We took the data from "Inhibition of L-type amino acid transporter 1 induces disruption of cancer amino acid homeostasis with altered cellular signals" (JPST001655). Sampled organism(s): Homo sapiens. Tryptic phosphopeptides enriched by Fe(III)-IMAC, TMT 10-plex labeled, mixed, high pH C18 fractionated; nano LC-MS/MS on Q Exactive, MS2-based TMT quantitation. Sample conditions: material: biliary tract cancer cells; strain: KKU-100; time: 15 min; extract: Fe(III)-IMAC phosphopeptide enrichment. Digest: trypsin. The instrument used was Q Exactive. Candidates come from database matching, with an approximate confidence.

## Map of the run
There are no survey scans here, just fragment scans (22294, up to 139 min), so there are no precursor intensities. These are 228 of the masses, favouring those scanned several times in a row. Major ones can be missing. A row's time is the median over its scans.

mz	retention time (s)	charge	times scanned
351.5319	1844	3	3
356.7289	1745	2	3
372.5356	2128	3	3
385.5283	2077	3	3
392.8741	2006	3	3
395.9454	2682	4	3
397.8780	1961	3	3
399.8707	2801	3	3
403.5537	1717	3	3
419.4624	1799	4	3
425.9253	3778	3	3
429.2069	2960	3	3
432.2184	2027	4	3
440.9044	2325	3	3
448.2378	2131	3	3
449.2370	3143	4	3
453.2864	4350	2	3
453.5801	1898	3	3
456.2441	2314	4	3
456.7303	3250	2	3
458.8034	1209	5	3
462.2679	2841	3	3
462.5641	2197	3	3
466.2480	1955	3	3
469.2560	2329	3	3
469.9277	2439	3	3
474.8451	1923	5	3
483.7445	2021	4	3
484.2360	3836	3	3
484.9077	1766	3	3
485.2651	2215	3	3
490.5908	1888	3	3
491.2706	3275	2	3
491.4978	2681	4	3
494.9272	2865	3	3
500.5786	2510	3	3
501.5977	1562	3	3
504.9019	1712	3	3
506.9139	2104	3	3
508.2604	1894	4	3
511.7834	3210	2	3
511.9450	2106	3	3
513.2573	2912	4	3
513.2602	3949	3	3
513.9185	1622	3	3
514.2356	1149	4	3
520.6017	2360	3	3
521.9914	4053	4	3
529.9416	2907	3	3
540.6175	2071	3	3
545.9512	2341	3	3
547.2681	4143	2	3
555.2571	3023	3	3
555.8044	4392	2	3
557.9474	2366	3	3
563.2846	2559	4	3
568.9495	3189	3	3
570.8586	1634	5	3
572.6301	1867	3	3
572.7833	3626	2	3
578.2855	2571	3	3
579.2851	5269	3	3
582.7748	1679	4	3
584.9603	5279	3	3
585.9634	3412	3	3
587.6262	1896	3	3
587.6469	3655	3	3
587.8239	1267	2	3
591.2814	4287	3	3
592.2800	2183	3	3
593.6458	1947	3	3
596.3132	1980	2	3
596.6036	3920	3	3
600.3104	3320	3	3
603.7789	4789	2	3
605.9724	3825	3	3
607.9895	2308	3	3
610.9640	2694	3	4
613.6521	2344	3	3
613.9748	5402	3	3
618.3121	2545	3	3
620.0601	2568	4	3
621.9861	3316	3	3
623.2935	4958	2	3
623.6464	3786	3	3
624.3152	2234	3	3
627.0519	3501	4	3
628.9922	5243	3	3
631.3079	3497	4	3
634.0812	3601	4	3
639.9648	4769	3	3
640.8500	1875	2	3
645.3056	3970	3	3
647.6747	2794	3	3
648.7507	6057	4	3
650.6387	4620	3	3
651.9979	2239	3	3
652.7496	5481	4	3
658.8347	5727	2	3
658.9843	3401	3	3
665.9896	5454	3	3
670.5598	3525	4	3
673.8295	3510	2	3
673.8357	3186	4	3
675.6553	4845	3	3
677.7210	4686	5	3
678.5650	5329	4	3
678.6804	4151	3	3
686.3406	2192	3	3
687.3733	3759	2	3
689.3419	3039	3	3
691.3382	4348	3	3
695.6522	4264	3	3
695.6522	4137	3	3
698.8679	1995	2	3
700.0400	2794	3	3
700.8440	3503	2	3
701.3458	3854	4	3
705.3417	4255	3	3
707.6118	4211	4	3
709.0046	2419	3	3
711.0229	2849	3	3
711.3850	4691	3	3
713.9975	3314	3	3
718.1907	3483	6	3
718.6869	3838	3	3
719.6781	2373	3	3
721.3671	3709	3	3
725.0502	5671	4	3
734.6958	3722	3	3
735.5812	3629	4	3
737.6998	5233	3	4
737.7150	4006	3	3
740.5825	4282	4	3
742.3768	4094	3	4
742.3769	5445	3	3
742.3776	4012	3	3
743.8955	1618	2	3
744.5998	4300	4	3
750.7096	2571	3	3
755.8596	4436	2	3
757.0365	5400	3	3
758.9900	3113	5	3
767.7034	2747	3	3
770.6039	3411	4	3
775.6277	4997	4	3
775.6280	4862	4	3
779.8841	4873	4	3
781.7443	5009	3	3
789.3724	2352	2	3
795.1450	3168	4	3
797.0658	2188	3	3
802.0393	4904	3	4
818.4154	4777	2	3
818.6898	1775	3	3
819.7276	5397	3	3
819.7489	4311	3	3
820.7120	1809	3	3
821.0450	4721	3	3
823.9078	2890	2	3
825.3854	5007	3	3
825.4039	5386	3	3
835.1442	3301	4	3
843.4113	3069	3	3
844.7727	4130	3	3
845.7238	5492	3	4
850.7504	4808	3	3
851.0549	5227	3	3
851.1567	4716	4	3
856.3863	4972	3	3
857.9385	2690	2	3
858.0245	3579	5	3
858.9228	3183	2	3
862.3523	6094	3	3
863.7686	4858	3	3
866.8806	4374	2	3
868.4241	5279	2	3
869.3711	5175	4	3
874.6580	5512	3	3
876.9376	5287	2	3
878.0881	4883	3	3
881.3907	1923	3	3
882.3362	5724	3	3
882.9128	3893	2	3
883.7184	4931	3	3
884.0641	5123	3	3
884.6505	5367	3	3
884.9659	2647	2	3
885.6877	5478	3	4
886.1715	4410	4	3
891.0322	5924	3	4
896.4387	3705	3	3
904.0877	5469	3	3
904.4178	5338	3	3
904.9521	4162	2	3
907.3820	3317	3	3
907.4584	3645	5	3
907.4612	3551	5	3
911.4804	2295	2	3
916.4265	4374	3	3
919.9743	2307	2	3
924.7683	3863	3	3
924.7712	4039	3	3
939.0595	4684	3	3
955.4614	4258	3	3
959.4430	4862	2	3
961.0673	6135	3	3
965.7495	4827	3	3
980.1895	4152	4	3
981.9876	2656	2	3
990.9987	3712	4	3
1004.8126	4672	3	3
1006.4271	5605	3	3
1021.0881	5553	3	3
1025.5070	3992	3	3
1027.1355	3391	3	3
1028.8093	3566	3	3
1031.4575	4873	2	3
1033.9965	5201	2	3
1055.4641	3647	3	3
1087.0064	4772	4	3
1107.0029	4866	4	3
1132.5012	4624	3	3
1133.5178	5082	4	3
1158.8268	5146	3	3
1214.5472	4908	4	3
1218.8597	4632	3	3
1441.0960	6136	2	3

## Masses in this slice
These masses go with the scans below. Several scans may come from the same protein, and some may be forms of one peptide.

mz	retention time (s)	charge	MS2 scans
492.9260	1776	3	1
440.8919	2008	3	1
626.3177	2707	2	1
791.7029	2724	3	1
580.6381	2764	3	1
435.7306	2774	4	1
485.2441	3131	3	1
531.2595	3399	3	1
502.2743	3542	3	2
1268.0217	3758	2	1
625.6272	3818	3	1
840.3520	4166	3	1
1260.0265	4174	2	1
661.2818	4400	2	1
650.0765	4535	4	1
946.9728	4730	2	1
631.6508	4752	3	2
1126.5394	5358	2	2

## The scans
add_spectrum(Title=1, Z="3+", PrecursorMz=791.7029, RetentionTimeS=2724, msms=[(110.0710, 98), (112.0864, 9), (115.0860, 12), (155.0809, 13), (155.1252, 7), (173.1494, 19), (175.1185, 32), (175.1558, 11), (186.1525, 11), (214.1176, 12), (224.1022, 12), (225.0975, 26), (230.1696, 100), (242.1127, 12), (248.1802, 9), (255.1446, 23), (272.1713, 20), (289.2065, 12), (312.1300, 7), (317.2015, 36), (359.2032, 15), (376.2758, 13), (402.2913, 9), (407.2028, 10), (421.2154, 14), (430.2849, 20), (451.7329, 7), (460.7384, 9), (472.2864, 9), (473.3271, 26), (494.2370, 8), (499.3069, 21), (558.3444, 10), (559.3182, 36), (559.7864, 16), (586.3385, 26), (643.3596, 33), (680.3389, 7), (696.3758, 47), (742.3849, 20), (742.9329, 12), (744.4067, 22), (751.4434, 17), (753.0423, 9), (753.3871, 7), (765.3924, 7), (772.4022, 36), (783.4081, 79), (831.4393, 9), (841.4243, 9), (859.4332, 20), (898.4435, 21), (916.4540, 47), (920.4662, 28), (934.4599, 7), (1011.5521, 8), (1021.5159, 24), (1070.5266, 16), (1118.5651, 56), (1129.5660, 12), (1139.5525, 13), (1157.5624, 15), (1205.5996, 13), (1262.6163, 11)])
Peptide call: [+229.1629]-SLS[+79.9663]SGESGPGSPTHSHSLSPR, 70%; alternatively [+229.1629]-SLSS[+79.9663]GESGPGSPTHSHSLSPR, 25%
What each peak is (top candidate): 230.1696 cleaved tag | 110.0710 imm H | 783.4081 y7 | 1118.5651 y10 | 916.4540 b8-H3PO4 | 696.3758 y6 | 772.4022 b6-H3PO4 | 317.2015 b1 | 559.3182 y5 | 643.3596 b5-H3PO4 | 175.1185 y1 | 920.4662 y8 | 586.3385 b4-H3PO4 | 225.0975 internal HS | 1021.5159 y9 | 255.1446 y2-NH3 | 499.3069 b3-H3PO4 | 859.4332 b7-H3PO4 | 430.2849 b2 | 272.1713 y2 | 1070.5266 b10-H3PO4 | 559.7864 y10(2+) | 359.2032 y3 | 1157.5624 b11-H3PO4 | 155.0809 internal GP | 1205.5996 y11 | 242.1127 internal SGP | 224.1022 internal SGP-H2O | 289.2065 a1 | 1262.6163 y12 | 112.0864 imm R-NH3 | 460.7384 y8(2+) | 402.2913 a2 | 472.2864 y4 | 680.3389 y13(2+) | 765.3924 y7-H2O | 451.7329 y8-H2O(2+) | 312.1300 internal SHS

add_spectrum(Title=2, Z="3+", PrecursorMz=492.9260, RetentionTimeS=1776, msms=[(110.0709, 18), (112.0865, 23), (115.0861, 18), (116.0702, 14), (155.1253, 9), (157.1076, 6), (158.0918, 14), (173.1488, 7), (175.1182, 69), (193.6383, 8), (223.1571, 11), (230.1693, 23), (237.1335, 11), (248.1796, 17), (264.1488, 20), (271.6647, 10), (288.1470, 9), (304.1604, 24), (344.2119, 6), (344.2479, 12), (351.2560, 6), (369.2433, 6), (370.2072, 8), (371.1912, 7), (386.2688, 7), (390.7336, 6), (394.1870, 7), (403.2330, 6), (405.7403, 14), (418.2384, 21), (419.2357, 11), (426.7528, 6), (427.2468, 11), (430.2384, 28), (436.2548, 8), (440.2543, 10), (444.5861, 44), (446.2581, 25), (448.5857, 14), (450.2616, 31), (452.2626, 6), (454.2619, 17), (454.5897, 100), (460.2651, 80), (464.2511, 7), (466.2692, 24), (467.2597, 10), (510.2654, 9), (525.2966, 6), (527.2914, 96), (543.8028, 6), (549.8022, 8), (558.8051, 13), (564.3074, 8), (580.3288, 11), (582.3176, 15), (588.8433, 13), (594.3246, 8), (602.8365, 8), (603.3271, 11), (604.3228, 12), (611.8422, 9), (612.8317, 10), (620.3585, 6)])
Peptide call: [+229.1629]-RSS[+79.9663]GPRPPSAR, 60%; alternatively [+229.1629]-RS[+79.9663]SGPRPPSAR, 40%
What each peak is (top candidate): 527.2914 y5 | 460.2651 prec-H3PO4(3+) | 175.1182 y1 | 430.2384 y4 | 230.1693 cleaved tag | 112.0865 imm R-NH3 | 264.1488 y5(2+) | 158.0918 y1-NH3 | 419.2357 y8(2+) | 271.6647 b3-H3PO4(2+) | 510.2654 y5-NH3 | 602.8365 b10-H3PO4(2+) | 193.6383 b1(2+) | 386.2688 b1 | 157.1076 y1-H2O | 426.7528 b6-H3PO4(2+)

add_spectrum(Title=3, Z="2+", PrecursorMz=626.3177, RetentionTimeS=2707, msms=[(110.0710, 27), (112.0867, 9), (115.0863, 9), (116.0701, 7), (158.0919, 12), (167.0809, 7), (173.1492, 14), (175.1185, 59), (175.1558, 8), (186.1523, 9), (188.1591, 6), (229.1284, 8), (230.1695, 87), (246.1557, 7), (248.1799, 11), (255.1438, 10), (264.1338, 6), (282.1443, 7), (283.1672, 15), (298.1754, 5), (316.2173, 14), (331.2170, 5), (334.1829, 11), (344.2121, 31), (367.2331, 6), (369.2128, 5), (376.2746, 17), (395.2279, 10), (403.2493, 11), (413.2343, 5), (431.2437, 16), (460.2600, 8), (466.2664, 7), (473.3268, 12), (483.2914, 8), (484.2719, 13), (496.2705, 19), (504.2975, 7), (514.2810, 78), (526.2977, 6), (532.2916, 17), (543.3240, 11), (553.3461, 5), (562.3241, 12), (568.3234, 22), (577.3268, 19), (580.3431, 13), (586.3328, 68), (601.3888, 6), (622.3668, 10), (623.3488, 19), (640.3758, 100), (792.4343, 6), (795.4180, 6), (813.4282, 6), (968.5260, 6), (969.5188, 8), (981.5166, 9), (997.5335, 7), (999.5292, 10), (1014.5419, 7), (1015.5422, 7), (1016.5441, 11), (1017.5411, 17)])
Peptide call: [+229.1629]-NST[+79.9663]PPSLAR, 98%
What each peak is: 640.3758 y6 | 230.1695 cleaved tag | 514.2810 b3-H3PO4 | 175.1185 y1 | 344.2121 b1 | 623.3488 y6-NH3 | 577.3268 prec-H3PO4(2+) | 431.2437 b2 | 316.2173 a1 | 158.0919 y1-NH3 | 403.2493 a2 | 543.3240 y5 | 395.2279 internal PPSL | 622.3668 y6-H2O | 112.0867 imm R-NH3 | 229.1284 y2-NH3 | 466.2664 internal PPSLA | 246.1557 y2 | 282.1443 internal PPS | 526.2977 y5-NH3 | 795.4180 b6-H3PO4 | 264.1338 internal PPS-H2O | 369.2128 internal PSLA | 413.2343 b2-H2O | 298.1754 internal PSL

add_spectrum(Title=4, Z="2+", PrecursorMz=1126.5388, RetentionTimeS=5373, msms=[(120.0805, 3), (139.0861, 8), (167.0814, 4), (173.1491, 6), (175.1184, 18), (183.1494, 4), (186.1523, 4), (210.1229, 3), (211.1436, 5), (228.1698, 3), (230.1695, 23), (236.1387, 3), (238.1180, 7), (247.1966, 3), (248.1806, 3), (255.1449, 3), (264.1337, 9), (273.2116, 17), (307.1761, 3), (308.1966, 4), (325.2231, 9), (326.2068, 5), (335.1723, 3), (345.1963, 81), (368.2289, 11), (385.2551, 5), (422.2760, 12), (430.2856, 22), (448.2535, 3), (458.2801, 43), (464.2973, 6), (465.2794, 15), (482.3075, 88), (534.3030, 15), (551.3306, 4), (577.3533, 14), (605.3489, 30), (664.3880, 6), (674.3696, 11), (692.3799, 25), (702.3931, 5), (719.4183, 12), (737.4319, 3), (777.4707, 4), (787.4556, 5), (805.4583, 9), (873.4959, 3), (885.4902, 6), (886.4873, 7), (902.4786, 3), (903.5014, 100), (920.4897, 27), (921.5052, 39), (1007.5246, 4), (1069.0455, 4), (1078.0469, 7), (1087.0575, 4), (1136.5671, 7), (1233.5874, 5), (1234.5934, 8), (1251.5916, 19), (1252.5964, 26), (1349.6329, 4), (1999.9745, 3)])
Peptide call: [+229.1629]-DLFSLDSEDPSPAS[+79.9663]PPLR, 75%; alternatively [+229.1629]-DLFSLDSEDPS[+79.9663]PASPPLR, 20%
What each peak is (top candidate): 903.5014 y9-H3PO4 | 482.3075 y4 | 345.1963 b1 | 458.2801 b2 | 605.3489 b3 | 920.4897 b6 | 1252.5964 b9 13C | 692.3799 b4 | 230.1695 cleaved tag | 430.2856 a2 | 1251.5916 b9 | 175.1184 y1 | 465.2794 y4-NH3 | 577.3533 a3 | 719.4183 y7-H3PO4 | 368.2289 y3-NH3 | 674.3696 b4-H2O | 805.4583 b5 | 1234.5934 y12-H3PO4 | 1136.5671 b8 | 664.3880 a4 | 464.2973 y4-H2O | 385.2551 y3 | 1233.5874 b9-H2O | 211.1436 internal PL | 787.4556 b5-H2O | 1007.5246 b7 | 551.3306 y5-H3PO4 | 183.1494 internal PL-CO | 777.4707 a5 | 308.1966 internal PPL | 1349.6329 y13-H3PO4 | 120.0805 imm F | 902.4786 b6-H2O

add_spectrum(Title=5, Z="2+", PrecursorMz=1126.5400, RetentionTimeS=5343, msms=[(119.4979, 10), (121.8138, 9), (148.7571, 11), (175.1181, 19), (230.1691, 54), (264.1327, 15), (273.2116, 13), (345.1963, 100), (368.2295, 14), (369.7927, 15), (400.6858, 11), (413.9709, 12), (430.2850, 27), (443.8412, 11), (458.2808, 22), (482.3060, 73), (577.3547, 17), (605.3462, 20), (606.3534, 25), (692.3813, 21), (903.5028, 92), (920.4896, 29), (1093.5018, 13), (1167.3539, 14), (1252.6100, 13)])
Peptide call: [+229.1629]-DLFSLDSEDPSPAS[+79.9663]PPLR, 55%; alternatively [+229.1629]-DLFSLDSEDPS[+79.9663]PASPPLR, 35%
What each peak is (top candidate): 345.1963 b1 | 903.5028 y9-H3PO4 | 482.3060 y4 | 230.1691 cleaved tag | 920.4896 b6 | 430.2850 a2 | 458.2808 b2 | 692.3813 b4 | 605.3462 b3 | 175.1181 y1 | 577.3547 a3 | 368.2295 y3-NH3

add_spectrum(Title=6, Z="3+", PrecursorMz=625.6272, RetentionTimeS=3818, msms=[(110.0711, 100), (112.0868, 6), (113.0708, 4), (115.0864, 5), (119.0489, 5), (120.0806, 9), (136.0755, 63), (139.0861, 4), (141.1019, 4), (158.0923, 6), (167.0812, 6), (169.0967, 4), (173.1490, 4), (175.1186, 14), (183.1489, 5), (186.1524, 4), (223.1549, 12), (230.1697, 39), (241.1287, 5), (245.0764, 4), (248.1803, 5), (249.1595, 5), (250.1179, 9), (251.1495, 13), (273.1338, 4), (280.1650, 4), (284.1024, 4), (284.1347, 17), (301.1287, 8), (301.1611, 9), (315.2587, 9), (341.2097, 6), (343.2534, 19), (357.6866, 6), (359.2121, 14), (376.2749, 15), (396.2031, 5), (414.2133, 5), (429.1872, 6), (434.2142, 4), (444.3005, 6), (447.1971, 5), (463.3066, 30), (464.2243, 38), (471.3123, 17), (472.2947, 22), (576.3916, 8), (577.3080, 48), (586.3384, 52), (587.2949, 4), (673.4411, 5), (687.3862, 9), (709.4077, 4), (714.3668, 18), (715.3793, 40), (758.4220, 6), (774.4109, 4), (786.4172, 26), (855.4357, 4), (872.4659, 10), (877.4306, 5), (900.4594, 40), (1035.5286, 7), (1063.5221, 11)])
Peptide call: [+229.1629]-LQDEANYHLYGS[+79.9663]R, 99%
What each peak is: 110.0711 imm H | 136.0755 imm Y | 586.3384 b3 | 577.3080 y5-H3PO4 | 715.3793 b4 | 900.4594 b6 | 230.1697 cleaved tag | 464.2243 y4-H3PO4 | 786.4172 b5 | 343.2534 b1 | 714.3668 y6-H3PO4 | 471.3123 b2 | 175.1186 y1 | 251.1495 internal HL | 223.1549 internal HL-CO | 1063.5221 b7 | 872.4659 a6 | 301.1611 y3-H3PO4 | 315.2587 a1 | 687.3862 a4 | 301.1287 internal YH | 1035.5286 a7 | 357.6866 y6-H3PO4(2+) | 112.0868 imm R-NH3 | 758.4220 a5 | 158.0923 y1-NH3 | 414.2133 internal YHL | 877.4306 y7-H3PO4 | 273.1338 internal YH-CO | 245.0764 internal DE

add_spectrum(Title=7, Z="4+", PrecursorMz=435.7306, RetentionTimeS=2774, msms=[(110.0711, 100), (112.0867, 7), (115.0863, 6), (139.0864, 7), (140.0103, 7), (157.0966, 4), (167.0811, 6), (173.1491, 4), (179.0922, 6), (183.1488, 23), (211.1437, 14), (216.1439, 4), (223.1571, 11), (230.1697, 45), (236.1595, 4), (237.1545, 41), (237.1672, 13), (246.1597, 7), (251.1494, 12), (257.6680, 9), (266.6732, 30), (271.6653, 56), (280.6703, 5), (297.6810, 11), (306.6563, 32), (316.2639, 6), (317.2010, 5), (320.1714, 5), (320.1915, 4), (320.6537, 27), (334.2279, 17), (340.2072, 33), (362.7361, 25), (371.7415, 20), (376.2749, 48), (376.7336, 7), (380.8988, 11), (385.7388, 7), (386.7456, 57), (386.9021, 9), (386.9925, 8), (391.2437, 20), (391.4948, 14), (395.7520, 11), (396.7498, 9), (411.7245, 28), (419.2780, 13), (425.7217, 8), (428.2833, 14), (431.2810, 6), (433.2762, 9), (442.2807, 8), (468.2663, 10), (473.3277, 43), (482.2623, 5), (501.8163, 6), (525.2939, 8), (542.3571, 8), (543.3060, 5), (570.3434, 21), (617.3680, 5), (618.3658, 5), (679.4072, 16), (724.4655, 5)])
Peptide call: [+229.1629]-SRS[+79.9663]PIIHS[+79.9663]PK[+229.1629], 99%
What each peak is: 110.0711 imm H | 271.6653 b3-H3PO4(2+) | 376.2749 y1 | 230.1697 cleaved tag | 473.3277 y2 | 237.1545 b2(2+) | 340.2072 y4-H3PO4(2+) | 320.6537 b3(2+) | 183.1488 internal PI-CO | 679.4072 y4-H3PO4 | 211.1437 internal PI | 237.1672 y2(2+) | 251.1494 internal IH | 396.7498 y5-H3PO4(2+) | 433.2762 b6-H3PO4(2+) | 425.7217 b5(2+) | 376.7336 b5-H3PO4(2+) | 112.0867 imm R-NH3 | 501.8163 y7-H3PO4(2+) | 317.2010 b1 | 482.2623 b6(2+) | 320.1915 b4-H3PO4(2+)

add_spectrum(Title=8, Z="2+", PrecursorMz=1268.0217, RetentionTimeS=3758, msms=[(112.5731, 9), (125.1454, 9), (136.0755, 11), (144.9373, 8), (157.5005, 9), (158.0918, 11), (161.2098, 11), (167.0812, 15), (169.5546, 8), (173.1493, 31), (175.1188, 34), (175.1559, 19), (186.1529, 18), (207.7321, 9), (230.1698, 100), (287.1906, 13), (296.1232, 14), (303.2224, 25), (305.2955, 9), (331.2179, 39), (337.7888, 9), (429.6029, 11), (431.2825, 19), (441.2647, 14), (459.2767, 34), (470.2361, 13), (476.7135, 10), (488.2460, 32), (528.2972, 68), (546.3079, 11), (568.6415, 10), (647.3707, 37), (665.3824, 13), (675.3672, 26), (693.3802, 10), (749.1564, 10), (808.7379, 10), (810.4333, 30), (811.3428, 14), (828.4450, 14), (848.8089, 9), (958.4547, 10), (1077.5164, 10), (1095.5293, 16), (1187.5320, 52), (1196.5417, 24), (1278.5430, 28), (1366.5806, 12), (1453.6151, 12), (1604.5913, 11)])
Peptide call: [+229.1629]-TQSFYM[+15.9949]SS[+79.9663]PGPSEYC[+57.0215]PSER, 65%; alternatively [+229.1629]-TQSFYM[+15.9949]S[+79.9663]SPGPSEYC[+57.0215]PSER, 15%
What each peak is (top candidate): 230.1698 cleaved tag | 528.2972 b3-H2O | 331.2179 b1 | 175.1188 y1 | 459.2767 b2 | 488.2460 y4 | 1278.5430 y11 | 675.3672 b4-H2O | 303.2224 a1 | 431.2825 a2 | 811.3428 y6 | 441.2647 b2-H2O | 665.3824 a4 | 470.2361 y4-H2O | 136.0755 imm Y | 158.0918 y1-NH3 | 546.3079 b3 | 693.3802 b4

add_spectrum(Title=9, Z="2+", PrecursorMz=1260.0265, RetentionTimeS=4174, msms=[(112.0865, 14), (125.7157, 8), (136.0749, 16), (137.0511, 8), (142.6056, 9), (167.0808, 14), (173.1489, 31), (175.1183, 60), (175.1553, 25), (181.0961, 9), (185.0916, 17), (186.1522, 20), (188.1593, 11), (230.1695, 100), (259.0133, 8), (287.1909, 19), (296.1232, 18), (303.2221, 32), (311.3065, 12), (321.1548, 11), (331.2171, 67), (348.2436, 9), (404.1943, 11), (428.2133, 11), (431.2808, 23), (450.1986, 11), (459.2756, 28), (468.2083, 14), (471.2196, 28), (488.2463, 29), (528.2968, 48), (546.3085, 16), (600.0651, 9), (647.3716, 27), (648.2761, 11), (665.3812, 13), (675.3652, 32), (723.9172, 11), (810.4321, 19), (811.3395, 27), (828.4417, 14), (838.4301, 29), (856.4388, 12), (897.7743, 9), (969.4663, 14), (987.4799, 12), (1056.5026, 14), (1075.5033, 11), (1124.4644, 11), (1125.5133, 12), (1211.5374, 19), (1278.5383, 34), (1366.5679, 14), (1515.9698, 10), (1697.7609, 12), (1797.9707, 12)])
Peptide call: [+229.1629]-TQSFYMSS[+79.9663]PGPSEYC[+57.0215]PSER, 60%; alternatively [+229.1629]-TQSFYMS[+79.9663]SPGPSEYC[+57.0215]PSER, 35%
What each peak is (top candidate): 230.1695 cleaved tag | 331.2171 b1 | 175.1183 y1 | 528.2968 b3-H2O | 1278.5383 y11 | 675.3652 b4-H2O | 303.2221 a1 | 838.4301 b5-H2O | 488.2463 y4 | 459.2756 b2 | 471.2196 y4-NH3 | 811.3395 y6 | 431.2808 a2 | 185.0916 internal PS | 546.3085 b3 | 136.0749 imm Y | 1056.5026 b7-H2O | 828.4417 a5 | 112.0865 imm R-NH3 | 167.0808 internal PS-H2O | 969.4663 b6-H2O | 468.2083 internal PGPSE | 856.4388 b5 | 987.4799 b6 | 648.2761 y5 | 1124.4644 y9

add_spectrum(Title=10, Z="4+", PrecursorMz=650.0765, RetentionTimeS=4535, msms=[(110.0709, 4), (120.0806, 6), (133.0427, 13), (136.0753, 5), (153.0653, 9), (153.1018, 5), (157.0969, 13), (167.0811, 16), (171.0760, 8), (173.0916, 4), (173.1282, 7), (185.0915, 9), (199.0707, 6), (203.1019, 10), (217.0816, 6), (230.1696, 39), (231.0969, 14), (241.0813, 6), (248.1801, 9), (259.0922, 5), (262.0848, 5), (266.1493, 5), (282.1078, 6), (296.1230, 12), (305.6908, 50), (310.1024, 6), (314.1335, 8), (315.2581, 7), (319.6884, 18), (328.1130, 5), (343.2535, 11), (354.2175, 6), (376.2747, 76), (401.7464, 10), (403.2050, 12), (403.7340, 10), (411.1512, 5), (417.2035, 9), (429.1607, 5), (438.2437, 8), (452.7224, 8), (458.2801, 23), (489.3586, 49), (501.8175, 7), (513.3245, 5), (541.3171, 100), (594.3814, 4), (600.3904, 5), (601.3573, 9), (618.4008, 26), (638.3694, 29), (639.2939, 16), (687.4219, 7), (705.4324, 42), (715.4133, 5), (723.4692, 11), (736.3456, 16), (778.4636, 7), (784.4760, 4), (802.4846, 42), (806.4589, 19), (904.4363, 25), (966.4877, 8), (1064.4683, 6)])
Peptide call: [+229.1629]-IDT[+79.9663]PPAC[+57.0215]TEESIATPSEIK[+229.1629], 99%
What each peak is: 541.3171 b3-H3PO4 | 376.2747 y1 | 489.3586 y2 | 705.4324 y4 | 802.4846 y5 | 230.1696 cleaved tag | 638.3694 b4-H3PO4 | 618.4008 y3 | 904.4363 b6 | 458.2801 b2 | 806.4589 b6-H3PO4 | 167.0811 internal PS-H2O | 736.3456 b4 | 639.2939 b3 | 231.0969 internal TE | 157.0969 internal PS-CO | 133.0427 imm C(cam) | 296.1230 internal PSE-H2O | 343.2535 b1 | 401.7464 y5(2+) | 203.1019 internal TE-CO | 185.0915 internal PS | 314.1335 internal PSE | 966.4877 b7-H3PO4 | 315.2581 a1 | 687.4219 y4-H2O | 1064.4683 b7 | 199.0707 internal ES-H2O | 217.0816 internal ES | 241.0813 internal EE-H2O | 262.0848 internal C[+57.0215]T | 600.3904 y3-H2O | 259.0922 internal EE | 266.1493 internal PPA | 784.4760 y5-H2O | 173.0916 internal AT

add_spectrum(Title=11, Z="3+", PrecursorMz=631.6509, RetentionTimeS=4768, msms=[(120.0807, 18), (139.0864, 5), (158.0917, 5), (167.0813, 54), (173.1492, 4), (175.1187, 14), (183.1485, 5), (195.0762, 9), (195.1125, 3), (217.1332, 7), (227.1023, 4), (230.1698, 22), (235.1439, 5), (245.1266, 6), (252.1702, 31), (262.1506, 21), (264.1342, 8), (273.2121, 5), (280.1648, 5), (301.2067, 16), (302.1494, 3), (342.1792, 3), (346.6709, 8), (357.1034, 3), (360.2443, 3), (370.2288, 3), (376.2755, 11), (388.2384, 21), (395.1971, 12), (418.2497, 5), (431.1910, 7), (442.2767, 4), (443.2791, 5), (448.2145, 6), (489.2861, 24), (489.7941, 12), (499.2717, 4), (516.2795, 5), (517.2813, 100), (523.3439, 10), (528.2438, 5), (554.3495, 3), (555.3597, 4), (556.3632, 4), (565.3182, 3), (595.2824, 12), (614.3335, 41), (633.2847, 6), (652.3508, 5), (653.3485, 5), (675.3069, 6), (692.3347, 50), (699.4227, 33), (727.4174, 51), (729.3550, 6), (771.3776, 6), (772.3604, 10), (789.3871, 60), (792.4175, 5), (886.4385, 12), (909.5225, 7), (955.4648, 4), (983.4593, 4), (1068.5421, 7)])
Peptide call: [+229.1629]-ASEPLLS[+79.9663]PPPFGESR, 99%
What each peak is: 517.2813 b3 | 789.3871 y7 | 727.4174 b5 | 692.3347 y6 | 614.3335 b4 | 699.4227 a5 | 489.2861 a3 | 230.1698 cleaved tag | 262.1506 y2 | 388.2384 b2 | 120.0807 imm F | 301.2067 b1 | 175.1187 y1 | 395.1971 y7(2+) | 886.4385 y8 | 595.2824 y5 | 772.3604 y7-NH3 | 346.6709 y6(2+) | 909.5225 b7-H3PO4 | 1068.5421 y10-H3PO4 | 431.1910 y4-NH3 | 245.1266 y2-NH3 | 448.2145 y4 | 675.3069 y6-NH3 | 771.3776 y7-H2O | 273.2121 a1 | 528.2438 internal PPFGE | 158.0917 y1-NH3 | 955.4648 y9-H3PO4 | 499.2717 b3-H2O | 227.1023 internal EP | 370.2288 b2-H2O | 302.1494 internal PFG | 360.2443 a2 | 195.1125 internal PP | 342.1792 internal PPF

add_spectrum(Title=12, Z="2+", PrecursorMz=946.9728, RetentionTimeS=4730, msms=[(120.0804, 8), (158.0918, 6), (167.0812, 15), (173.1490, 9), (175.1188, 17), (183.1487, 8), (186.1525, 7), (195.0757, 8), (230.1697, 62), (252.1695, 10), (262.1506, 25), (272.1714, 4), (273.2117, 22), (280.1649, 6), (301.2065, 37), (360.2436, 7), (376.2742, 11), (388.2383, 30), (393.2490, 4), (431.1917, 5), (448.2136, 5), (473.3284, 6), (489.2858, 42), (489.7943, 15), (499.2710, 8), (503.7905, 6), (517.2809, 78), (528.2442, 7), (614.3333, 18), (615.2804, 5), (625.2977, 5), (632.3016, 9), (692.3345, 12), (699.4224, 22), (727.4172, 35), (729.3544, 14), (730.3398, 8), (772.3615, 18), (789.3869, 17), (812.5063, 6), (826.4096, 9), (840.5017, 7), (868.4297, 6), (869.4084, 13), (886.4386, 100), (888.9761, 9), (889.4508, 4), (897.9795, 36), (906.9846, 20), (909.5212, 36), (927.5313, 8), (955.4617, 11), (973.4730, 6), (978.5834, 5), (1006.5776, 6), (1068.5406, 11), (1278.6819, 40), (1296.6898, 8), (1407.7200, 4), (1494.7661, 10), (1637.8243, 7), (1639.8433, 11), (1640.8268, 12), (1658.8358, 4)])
Same neutral mass as scan 11, at another charge. Recurring here: that scan's b4, b5, y1, y2, y4, y6, y7 and y8.
Peptide call: [+229.1629]-ASEPLLS[+79.9663]PPPFGESR, 99%
What each peak is: 886.4386 y8 | 517.2809 b3 | 230.1697 cleaved tag | 489.2858 a3 | 1278.6819 y12-H3PO4 | 301.2065 b1 | 909.5212 b7-H3PO4 | 897.9795 prec-H3PO4(2+) | 727.4172 b5 | 388.2383 b2 | 262.1506 y2 | 273.2117 a1 | 699.4224 a5 | 772.3615 y7-NH3 | 614.3333 b4 | 175.1188 y1 | 789.3869 y7 | 869.4084 y8-NH3 | 692.3345 y6 | 955.4617 y9-H3PO4 | 1068.5406 y10-H3PO4 | 1494.7661 y14-H3PO4 | 499.2710 b3-H2O | 120.0804 imm F | 840.5017 b6 | 360.2436 a2 | 528.2442 internal PPFGE | 868.4297 y8-H2O | 158.0918 y1-NH3 | 812.5063 a6 | 1006.5776 b8-H3PO4 | 625.2977 internal PPPFGE | 448.2136 y4 | 431.1917 y4-NH3 | 615.2804 internal PPFGES | 1407.7200 y13-H3PO4

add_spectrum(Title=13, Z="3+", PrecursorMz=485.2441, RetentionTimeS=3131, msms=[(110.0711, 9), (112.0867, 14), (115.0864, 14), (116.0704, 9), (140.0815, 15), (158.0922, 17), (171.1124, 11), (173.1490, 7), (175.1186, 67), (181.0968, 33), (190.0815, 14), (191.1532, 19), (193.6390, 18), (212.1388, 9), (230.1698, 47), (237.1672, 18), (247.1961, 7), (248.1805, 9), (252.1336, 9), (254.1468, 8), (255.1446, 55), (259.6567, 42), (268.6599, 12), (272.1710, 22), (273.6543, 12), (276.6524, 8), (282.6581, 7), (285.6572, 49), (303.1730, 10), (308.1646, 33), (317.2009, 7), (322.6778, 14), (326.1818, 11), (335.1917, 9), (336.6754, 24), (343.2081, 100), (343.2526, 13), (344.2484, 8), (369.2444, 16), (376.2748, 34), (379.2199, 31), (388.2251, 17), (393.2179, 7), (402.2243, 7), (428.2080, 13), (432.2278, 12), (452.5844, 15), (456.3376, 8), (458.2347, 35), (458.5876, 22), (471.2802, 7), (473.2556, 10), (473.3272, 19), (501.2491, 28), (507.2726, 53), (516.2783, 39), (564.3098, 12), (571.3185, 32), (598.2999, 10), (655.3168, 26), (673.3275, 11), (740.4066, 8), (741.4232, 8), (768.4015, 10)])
Peptide call: [+229.1629]-RC[+57.0215]S[+79.9663]GLLDAPR, 99%
What each peak is: 343.2081 y3 | 175.1186 y1 | 255.1446 y2-NH3 | 507.2726 b7-H3PO4(2+) | 230.1698 cleaved tag | 458.2347 y4 | 308.1646 b3-H3PO4(2+) | 571.3185 y5 | 336.6754 b4-H3PO4(2+) | 272.1710 y2 | 193.6390 b1(2+) | 158.0922 y1-NH3 | 452.5844 prec-H3PO4(3+) | 112.0867 imm R-NH3 | 273.6543 b2(2+) | 326.1818 y3-NH3 | 741.4232 y7 | 393.2179 b5-H3PO4(2+)

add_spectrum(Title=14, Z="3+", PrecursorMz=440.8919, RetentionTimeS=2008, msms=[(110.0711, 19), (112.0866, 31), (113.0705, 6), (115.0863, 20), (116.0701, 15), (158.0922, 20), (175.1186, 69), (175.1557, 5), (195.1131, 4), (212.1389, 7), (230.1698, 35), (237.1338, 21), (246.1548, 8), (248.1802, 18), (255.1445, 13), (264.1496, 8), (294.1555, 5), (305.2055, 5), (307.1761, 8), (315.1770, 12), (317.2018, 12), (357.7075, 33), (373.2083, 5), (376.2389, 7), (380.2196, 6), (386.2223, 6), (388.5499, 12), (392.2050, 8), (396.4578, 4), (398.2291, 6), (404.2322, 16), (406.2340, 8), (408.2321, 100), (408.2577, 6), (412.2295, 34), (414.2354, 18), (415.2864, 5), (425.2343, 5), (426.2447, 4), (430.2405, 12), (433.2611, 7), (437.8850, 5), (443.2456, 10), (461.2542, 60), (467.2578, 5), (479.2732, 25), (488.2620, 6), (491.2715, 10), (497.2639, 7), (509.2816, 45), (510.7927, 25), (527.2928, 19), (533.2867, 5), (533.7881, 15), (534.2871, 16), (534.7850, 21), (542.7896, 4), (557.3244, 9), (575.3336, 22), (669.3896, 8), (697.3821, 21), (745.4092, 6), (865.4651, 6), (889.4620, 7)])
Peptide call: [+229.1629]-SSGPRPPS[+79.9663]AR, 99%
What each peak is: 408.2321 prec-H3PO4(3+) | 175.1186 y1 | 461.2542 b3 | 509.2816 y5-H3PO4 | 230.1698 cleaved tag | 412.2295 y4-H3PO4 | 357.7075 b5(2+) | 112.0866 imm R-NH3 | 697.3821 b5-NH3 | 158.0922 y1-NH3 | 404.2322 b2 | 255.1445 y5-H3PO4(2+) | 315.1770 y3-H3PO4 | 317.2018 b1 | 443.2456 b3-H2O | 406.2340 b6(2+) | 246.1548 y2 | 376.2389 a2 | 433.2611 a3 | 386.2223 b2-H2O | 195.1131 internal PP

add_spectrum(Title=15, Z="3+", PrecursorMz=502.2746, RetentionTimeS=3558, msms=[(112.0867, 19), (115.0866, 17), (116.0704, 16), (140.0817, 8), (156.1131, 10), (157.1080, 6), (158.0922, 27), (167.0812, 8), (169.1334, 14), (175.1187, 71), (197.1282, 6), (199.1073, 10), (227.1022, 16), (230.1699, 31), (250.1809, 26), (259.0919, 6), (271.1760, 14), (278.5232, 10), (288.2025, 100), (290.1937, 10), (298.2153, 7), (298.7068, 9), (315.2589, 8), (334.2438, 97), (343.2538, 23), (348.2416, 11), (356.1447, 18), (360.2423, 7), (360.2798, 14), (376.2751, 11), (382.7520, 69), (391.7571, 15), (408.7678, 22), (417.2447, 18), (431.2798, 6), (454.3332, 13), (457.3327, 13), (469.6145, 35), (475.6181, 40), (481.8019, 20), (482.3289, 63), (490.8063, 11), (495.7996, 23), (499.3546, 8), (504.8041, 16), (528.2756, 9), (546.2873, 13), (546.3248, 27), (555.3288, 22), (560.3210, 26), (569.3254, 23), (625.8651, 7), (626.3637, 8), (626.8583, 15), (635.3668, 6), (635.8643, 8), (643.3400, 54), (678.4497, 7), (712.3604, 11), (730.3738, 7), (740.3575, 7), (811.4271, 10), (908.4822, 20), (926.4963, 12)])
Peptide call: [+229.1629]-LRPVS[+79.9663]PEEIR, 99%
What each peak is: 288.2025 y2 | 175.1187 y1 | 382.7520 b5-H3PO4(2+) | 482.3289 b2-NH3 | 643.3400 y5 | 469.6145 prec-H3PO4(3+) | 230.1699 cleaved tag | 158.0922 y1-NH3 | 560.3210 b8-H3PO4(2+) | 250.1809 b2(2+) | 495.7996 b7-H3PO4(2+) | 343.2538 b1 | 908.4822 y8-H3PO4 | 112.0867 imm R-NH3 | 417.2447 y3 | 356.1447 internal PEE | 227.1022 internal PE | 271.1760 y2-NH3 | 169.1334 internal PV-CO | 546.2873 y4 | 712.3604 y6-H3PO4 | 348.2416 b4(2+) | 199.1073 internal PE-CO | 811.4271 y7-H3PO4 | 290.1937 b3-NH3(2+) | 528.2756 y4-H2O | 298.7068 b3(2+) | 499.3546 b2 | 315.2589 a1 | 678.4497 b4-NH3 | 197.1282 internal PV | 157.1080 y1-H2O | 259.0919 internal EE | 431.2798 b6-H3PO4(2+)

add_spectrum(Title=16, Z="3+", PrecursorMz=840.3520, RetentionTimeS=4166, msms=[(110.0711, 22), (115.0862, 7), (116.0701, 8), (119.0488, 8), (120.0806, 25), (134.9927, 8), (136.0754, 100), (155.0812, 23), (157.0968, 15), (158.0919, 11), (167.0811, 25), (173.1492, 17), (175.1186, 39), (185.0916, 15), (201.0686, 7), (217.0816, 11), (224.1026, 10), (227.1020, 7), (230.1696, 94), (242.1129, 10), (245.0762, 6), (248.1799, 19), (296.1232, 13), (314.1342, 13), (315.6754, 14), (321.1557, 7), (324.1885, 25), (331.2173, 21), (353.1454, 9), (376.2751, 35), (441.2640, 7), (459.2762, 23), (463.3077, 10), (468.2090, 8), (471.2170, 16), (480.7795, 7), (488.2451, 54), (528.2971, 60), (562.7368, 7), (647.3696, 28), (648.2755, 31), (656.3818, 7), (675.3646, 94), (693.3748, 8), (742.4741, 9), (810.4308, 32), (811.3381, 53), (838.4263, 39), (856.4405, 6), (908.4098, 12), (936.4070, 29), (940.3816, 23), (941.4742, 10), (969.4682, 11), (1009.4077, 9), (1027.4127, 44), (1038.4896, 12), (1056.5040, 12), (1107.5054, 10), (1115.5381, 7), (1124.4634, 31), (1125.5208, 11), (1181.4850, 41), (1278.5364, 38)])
Peptide call: [+229.1629]-TQS[+79.9663]FYMSSPGPSEYC[+57.0215]PSER, 98%
What each peak is: 136.0754 imm Y | 230.1696 cleaved tag | 675.3646 b4-H3PO4 | 528.2971 b3-H3PO4 | 488.2451 y4 | 811.3381 y6 | 1027.4127 y8 | 1181.4850 y10 | 175.1186 y1 | 838.4263 b5-H3PO4 | 1278.5364 y11 | 1124.4634 y9 | 648.2755 y5 | 936.4070 b5 | 120.0806 imm F | 167.0811 internal SP-H2O | 940.3816 y7 | 155.0812 internal PG | 459.2762 b2 | 331.2173 b1 | 471.2170 y4-NH3 | 157.0968 internal SP-CO | 185.0916 internal SP | 296.1232 internal PSE-H2O | 314.1342 internal PSE | 908.4098 a5 | 1056.5040 b7-H3PO4 | 217.0816 internal SE | 969.4682 b6-H3PO4 | 158.0919 y1-NH3 | 224.1026 internal SPG-H2O | 242.1129 internal SPG | 1009.4077 y8-H2O | 468.2090 internal PGPSE | 441.2640 b2-H2O | 562.7368 y9(2+)

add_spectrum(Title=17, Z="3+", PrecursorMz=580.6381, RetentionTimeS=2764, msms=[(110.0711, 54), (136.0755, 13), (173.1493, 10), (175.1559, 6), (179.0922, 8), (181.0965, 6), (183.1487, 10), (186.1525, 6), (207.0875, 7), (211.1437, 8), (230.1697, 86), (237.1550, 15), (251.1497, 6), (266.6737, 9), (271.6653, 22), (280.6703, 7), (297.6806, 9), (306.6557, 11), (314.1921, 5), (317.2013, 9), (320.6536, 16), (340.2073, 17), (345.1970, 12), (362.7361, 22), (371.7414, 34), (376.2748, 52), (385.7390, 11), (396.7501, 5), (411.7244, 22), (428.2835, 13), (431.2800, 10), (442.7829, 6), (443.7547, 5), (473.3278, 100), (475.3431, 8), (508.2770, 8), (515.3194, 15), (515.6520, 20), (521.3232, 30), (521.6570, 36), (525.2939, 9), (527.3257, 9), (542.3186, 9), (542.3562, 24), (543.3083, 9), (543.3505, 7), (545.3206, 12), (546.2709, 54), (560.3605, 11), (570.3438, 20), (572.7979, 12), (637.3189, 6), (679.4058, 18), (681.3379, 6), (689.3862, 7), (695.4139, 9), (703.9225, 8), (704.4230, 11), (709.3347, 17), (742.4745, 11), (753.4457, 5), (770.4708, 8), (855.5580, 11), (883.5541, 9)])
Same neutral mass as scan 7, in a different charge state and at about the same time. Recurring here: that scan's b1, b2(2+), b3(2+), y1 and y2.
Peptide call: [+229.1629]-SRS[+79.9663]PIIHS[+79.9663]PK[+229.1629], 98%
What each peak is: 473.3278 y2 | 230.1697 cleaved tag | 110.0711 imm H | 376.2748 y1 | 271.6653 b3-H3PO4(2+) | 679.4058 y4-H3PO4 | 340.2073 y4-H3PO4(2+) | 320.6536 b3(2+) | 237.1550 b2(2+) | 542.3186 b3-H3PO4 | 317.2013 b1 | 396.7501 y5-H3PO4(2+)

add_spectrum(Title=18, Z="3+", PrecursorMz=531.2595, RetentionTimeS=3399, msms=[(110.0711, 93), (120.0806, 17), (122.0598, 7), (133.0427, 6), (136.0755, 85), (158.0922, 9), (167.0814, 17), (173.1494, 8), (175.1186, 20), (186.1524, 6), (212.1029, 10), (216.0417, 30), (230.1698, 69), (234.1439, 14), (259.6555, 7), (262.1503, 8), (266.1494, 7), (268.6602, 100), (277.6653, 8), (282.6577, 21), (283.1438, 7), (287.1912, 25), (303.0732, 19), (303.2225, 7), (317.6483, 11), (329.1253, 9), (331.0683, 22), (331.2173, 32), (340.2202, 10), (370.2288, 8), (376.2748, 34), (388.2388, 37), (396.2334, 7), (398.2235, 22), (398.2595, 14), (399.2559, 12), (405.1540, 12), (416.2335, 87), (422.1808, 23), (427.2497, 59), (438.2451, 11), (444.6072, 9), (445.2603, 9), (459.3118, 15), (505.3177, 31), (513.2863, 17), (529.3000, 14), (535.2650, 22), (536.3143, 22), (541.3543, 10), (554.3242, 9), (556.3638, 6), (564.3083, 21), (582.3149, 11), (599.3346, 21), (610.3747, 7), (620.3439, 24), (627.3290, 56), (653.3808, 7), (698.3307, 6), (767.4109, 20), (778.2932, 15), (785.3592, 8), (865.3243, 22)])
Peptide call: [+229.1629]-ASGHY[+79.9663]FDEK[+229.1629], 80%; alternatively [+229.1629]-AS[+79.9663]GHYFDEK[+229.1629], 20%
What each peak is (top candidate): 110.0711 imm H | 136.0755 imm Y | 230.1698 cleaved tag | 427.2497 b3-H2O | 388.2388 b2 | 376.2748 y1 | 505.3177 y2 | 216.0417 imm Y(ph) | 620.3439 y3 | 282.6577 b4-H2O(2+) | 564.3083 b4-H2O | 767.4109 y4 | 120.0806 imm F | 582.3149 b4 | 554.3242 a4 | 445.2603 b3 | 370.2288 b2-H2O

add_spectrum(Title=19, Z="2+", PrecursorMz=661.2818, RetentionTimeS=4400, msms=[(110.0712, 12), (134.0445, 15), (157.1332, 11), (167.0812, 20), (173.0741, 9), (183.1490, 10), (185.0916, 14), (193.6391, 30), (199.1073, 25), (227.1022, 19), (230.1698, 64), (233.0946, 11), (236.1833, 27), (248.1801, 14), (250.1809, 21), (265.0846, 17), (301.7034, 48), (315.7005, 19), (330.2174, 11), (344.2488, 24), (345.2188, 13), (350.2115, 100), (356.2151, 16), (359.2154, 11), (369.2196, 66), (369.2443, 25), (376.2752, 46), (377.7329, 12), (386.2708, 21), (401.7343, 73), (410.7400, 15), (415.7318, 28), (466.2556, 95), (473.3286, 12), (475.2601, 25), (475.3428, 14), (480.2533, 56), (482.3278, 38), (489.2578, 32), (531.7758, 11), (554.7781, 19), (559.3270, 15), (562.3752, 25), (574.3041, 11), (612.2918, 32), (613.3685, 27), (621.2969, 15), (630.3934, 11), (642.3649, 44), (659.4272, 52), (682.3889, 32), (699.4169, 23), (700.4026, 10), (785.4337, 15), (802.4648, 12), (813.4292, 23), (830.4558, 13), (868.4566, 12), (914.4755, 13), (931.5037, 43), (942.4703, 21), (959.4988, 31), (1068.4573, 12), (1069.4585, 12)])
Peptide call: [+229.1629]-RLMS[+79.9663]MEMD, 99%
What each peak is: 350.2115 b4-H3PO4(2+) | 230.1698 cleaved tag | 480.2533 b6-H3PO4(2+) | 482.3278 b2-NH3 | 612.2918 prec-H3PO4(2+) | 959.4988 b6-H3PO4 | 415.7318 b5-H3PO4(2+) | 613.3685 b3-NH3 | 699.4169 b4-H3PO4 | 386.2708 b1 | 265.0846 y2 | 134.0445 y1 | 830.4558 b5-H3PO4 | 630.3934 b3

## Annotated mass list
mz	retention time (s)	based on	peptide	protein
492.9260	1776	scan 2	[+229.1629]-RSS[+79.9663]GPRPPSAR (site uncertain)	UBXN2B
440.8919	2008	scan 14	[+229.1629]-SSGPRPPS[+79.9663]AR	UBXN2B
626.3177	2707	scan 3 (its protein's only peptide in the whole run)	[+229.1629]-NST[+79.9663]PPSLAR	ZC2HC1A (rests on one peptide)
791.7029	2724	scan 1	[+229.1629]-SLS[+79.9663]SGESGPGSPTHSHSLSPR (site uncertain)	MAST2
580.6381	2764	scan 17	[+229.1629]-SRS[+79.9663]PIIHS[+79.9663]PK[+229.1629]	PCF11
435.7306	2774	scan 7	[+229.1629]-SRS[+79.9663]PIIHS[+79.9663]PK[+229.1629]	PCF11
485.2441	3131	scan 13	[+229.1629]-RC[+57.0215]S[+79.9663]GLLDAPR	MAST2
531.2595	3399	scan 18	[+229.1629]-ASGHY[+79.9663]FDEK[+229.1629] (site uncertain)	PCF11
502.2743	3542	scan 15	[+229.1629]-LRPVS[+79.9663]PEEIR	SPIRE1
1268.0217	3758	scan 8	[+229.1629]-TQSFYM[+15.9949]SS[+79.9663]PGPSEYC[+57.0215]PSER (site uncertain)	SPIRE1
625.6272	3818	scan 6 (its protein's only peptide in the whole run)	[+229.1629]-LQDEANYHLYGS[+79.9663]R	RIPK1 (rests on one peptide)
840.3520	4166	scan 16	[+229.1629]-TQS[+79.9663]FYMSSPGPSEYC[+57.0215]PSER	SPIRE1
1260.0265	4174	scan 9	[+229.1629]-TQSFYMSS[+79.9663]PGPSEYC[+57.0215]PSER (site uncertain)	SPIRE1
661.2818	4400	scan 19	[+229.1629]-RLMS[+79.9663]MEMD	PTGFRN
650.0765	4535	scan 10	[+229.1629]-IDT[+79.9663]PPAC[+57.0215]TEESIATPSEIK[+229.1629]	PCF11
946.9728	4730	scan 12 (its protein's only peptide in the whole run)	[+229.1629]-ASEPLLS[+79.9663]PPPFGESR	KMT2D (rests on one peptide)
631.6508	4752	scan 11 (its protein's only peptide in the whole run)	[+229.1629]-ASEPLLS[+79.9663]PPPFGESR	KMT2D (rests on one peptide)
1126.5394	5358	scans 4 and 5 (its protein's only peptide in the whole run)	[+229.1629]-DLFSLDSEDPSPAS[+79.9663]PPLR (site uncertain)	PAGR1 (rests on one peptide)

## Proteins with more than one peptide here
- Scans 1 and 13: 2 peptides of Microtubule-associated serine/threonine-protein kinase 2 (MAST2, Q6P0Q8). These scans cover residues 929-938 and 1254-1274 of its 1798 residues.
- Scans 2 and 14: 2 peptides of UBX domain-containing protein 2B (UBXN2B, Q14CS0). These scans cover residues 15-25 of its 331 residues.
- Scans 7, 10, 17 and 18: 3 peptides of Pre-mRNA cleavage complex 2 protein Pcf11 (PCF11, O94913). These scans cover residues 487-496, 1185-1193 and 1528-1546 of its 1555 residues.
- Scans 8, 9, 15 and 16: 2 peptides of Protein spire homolog 1 (SPIRE1, Q08AE8). These scans cover residues 383-392 and 733-751 of its 756 residues.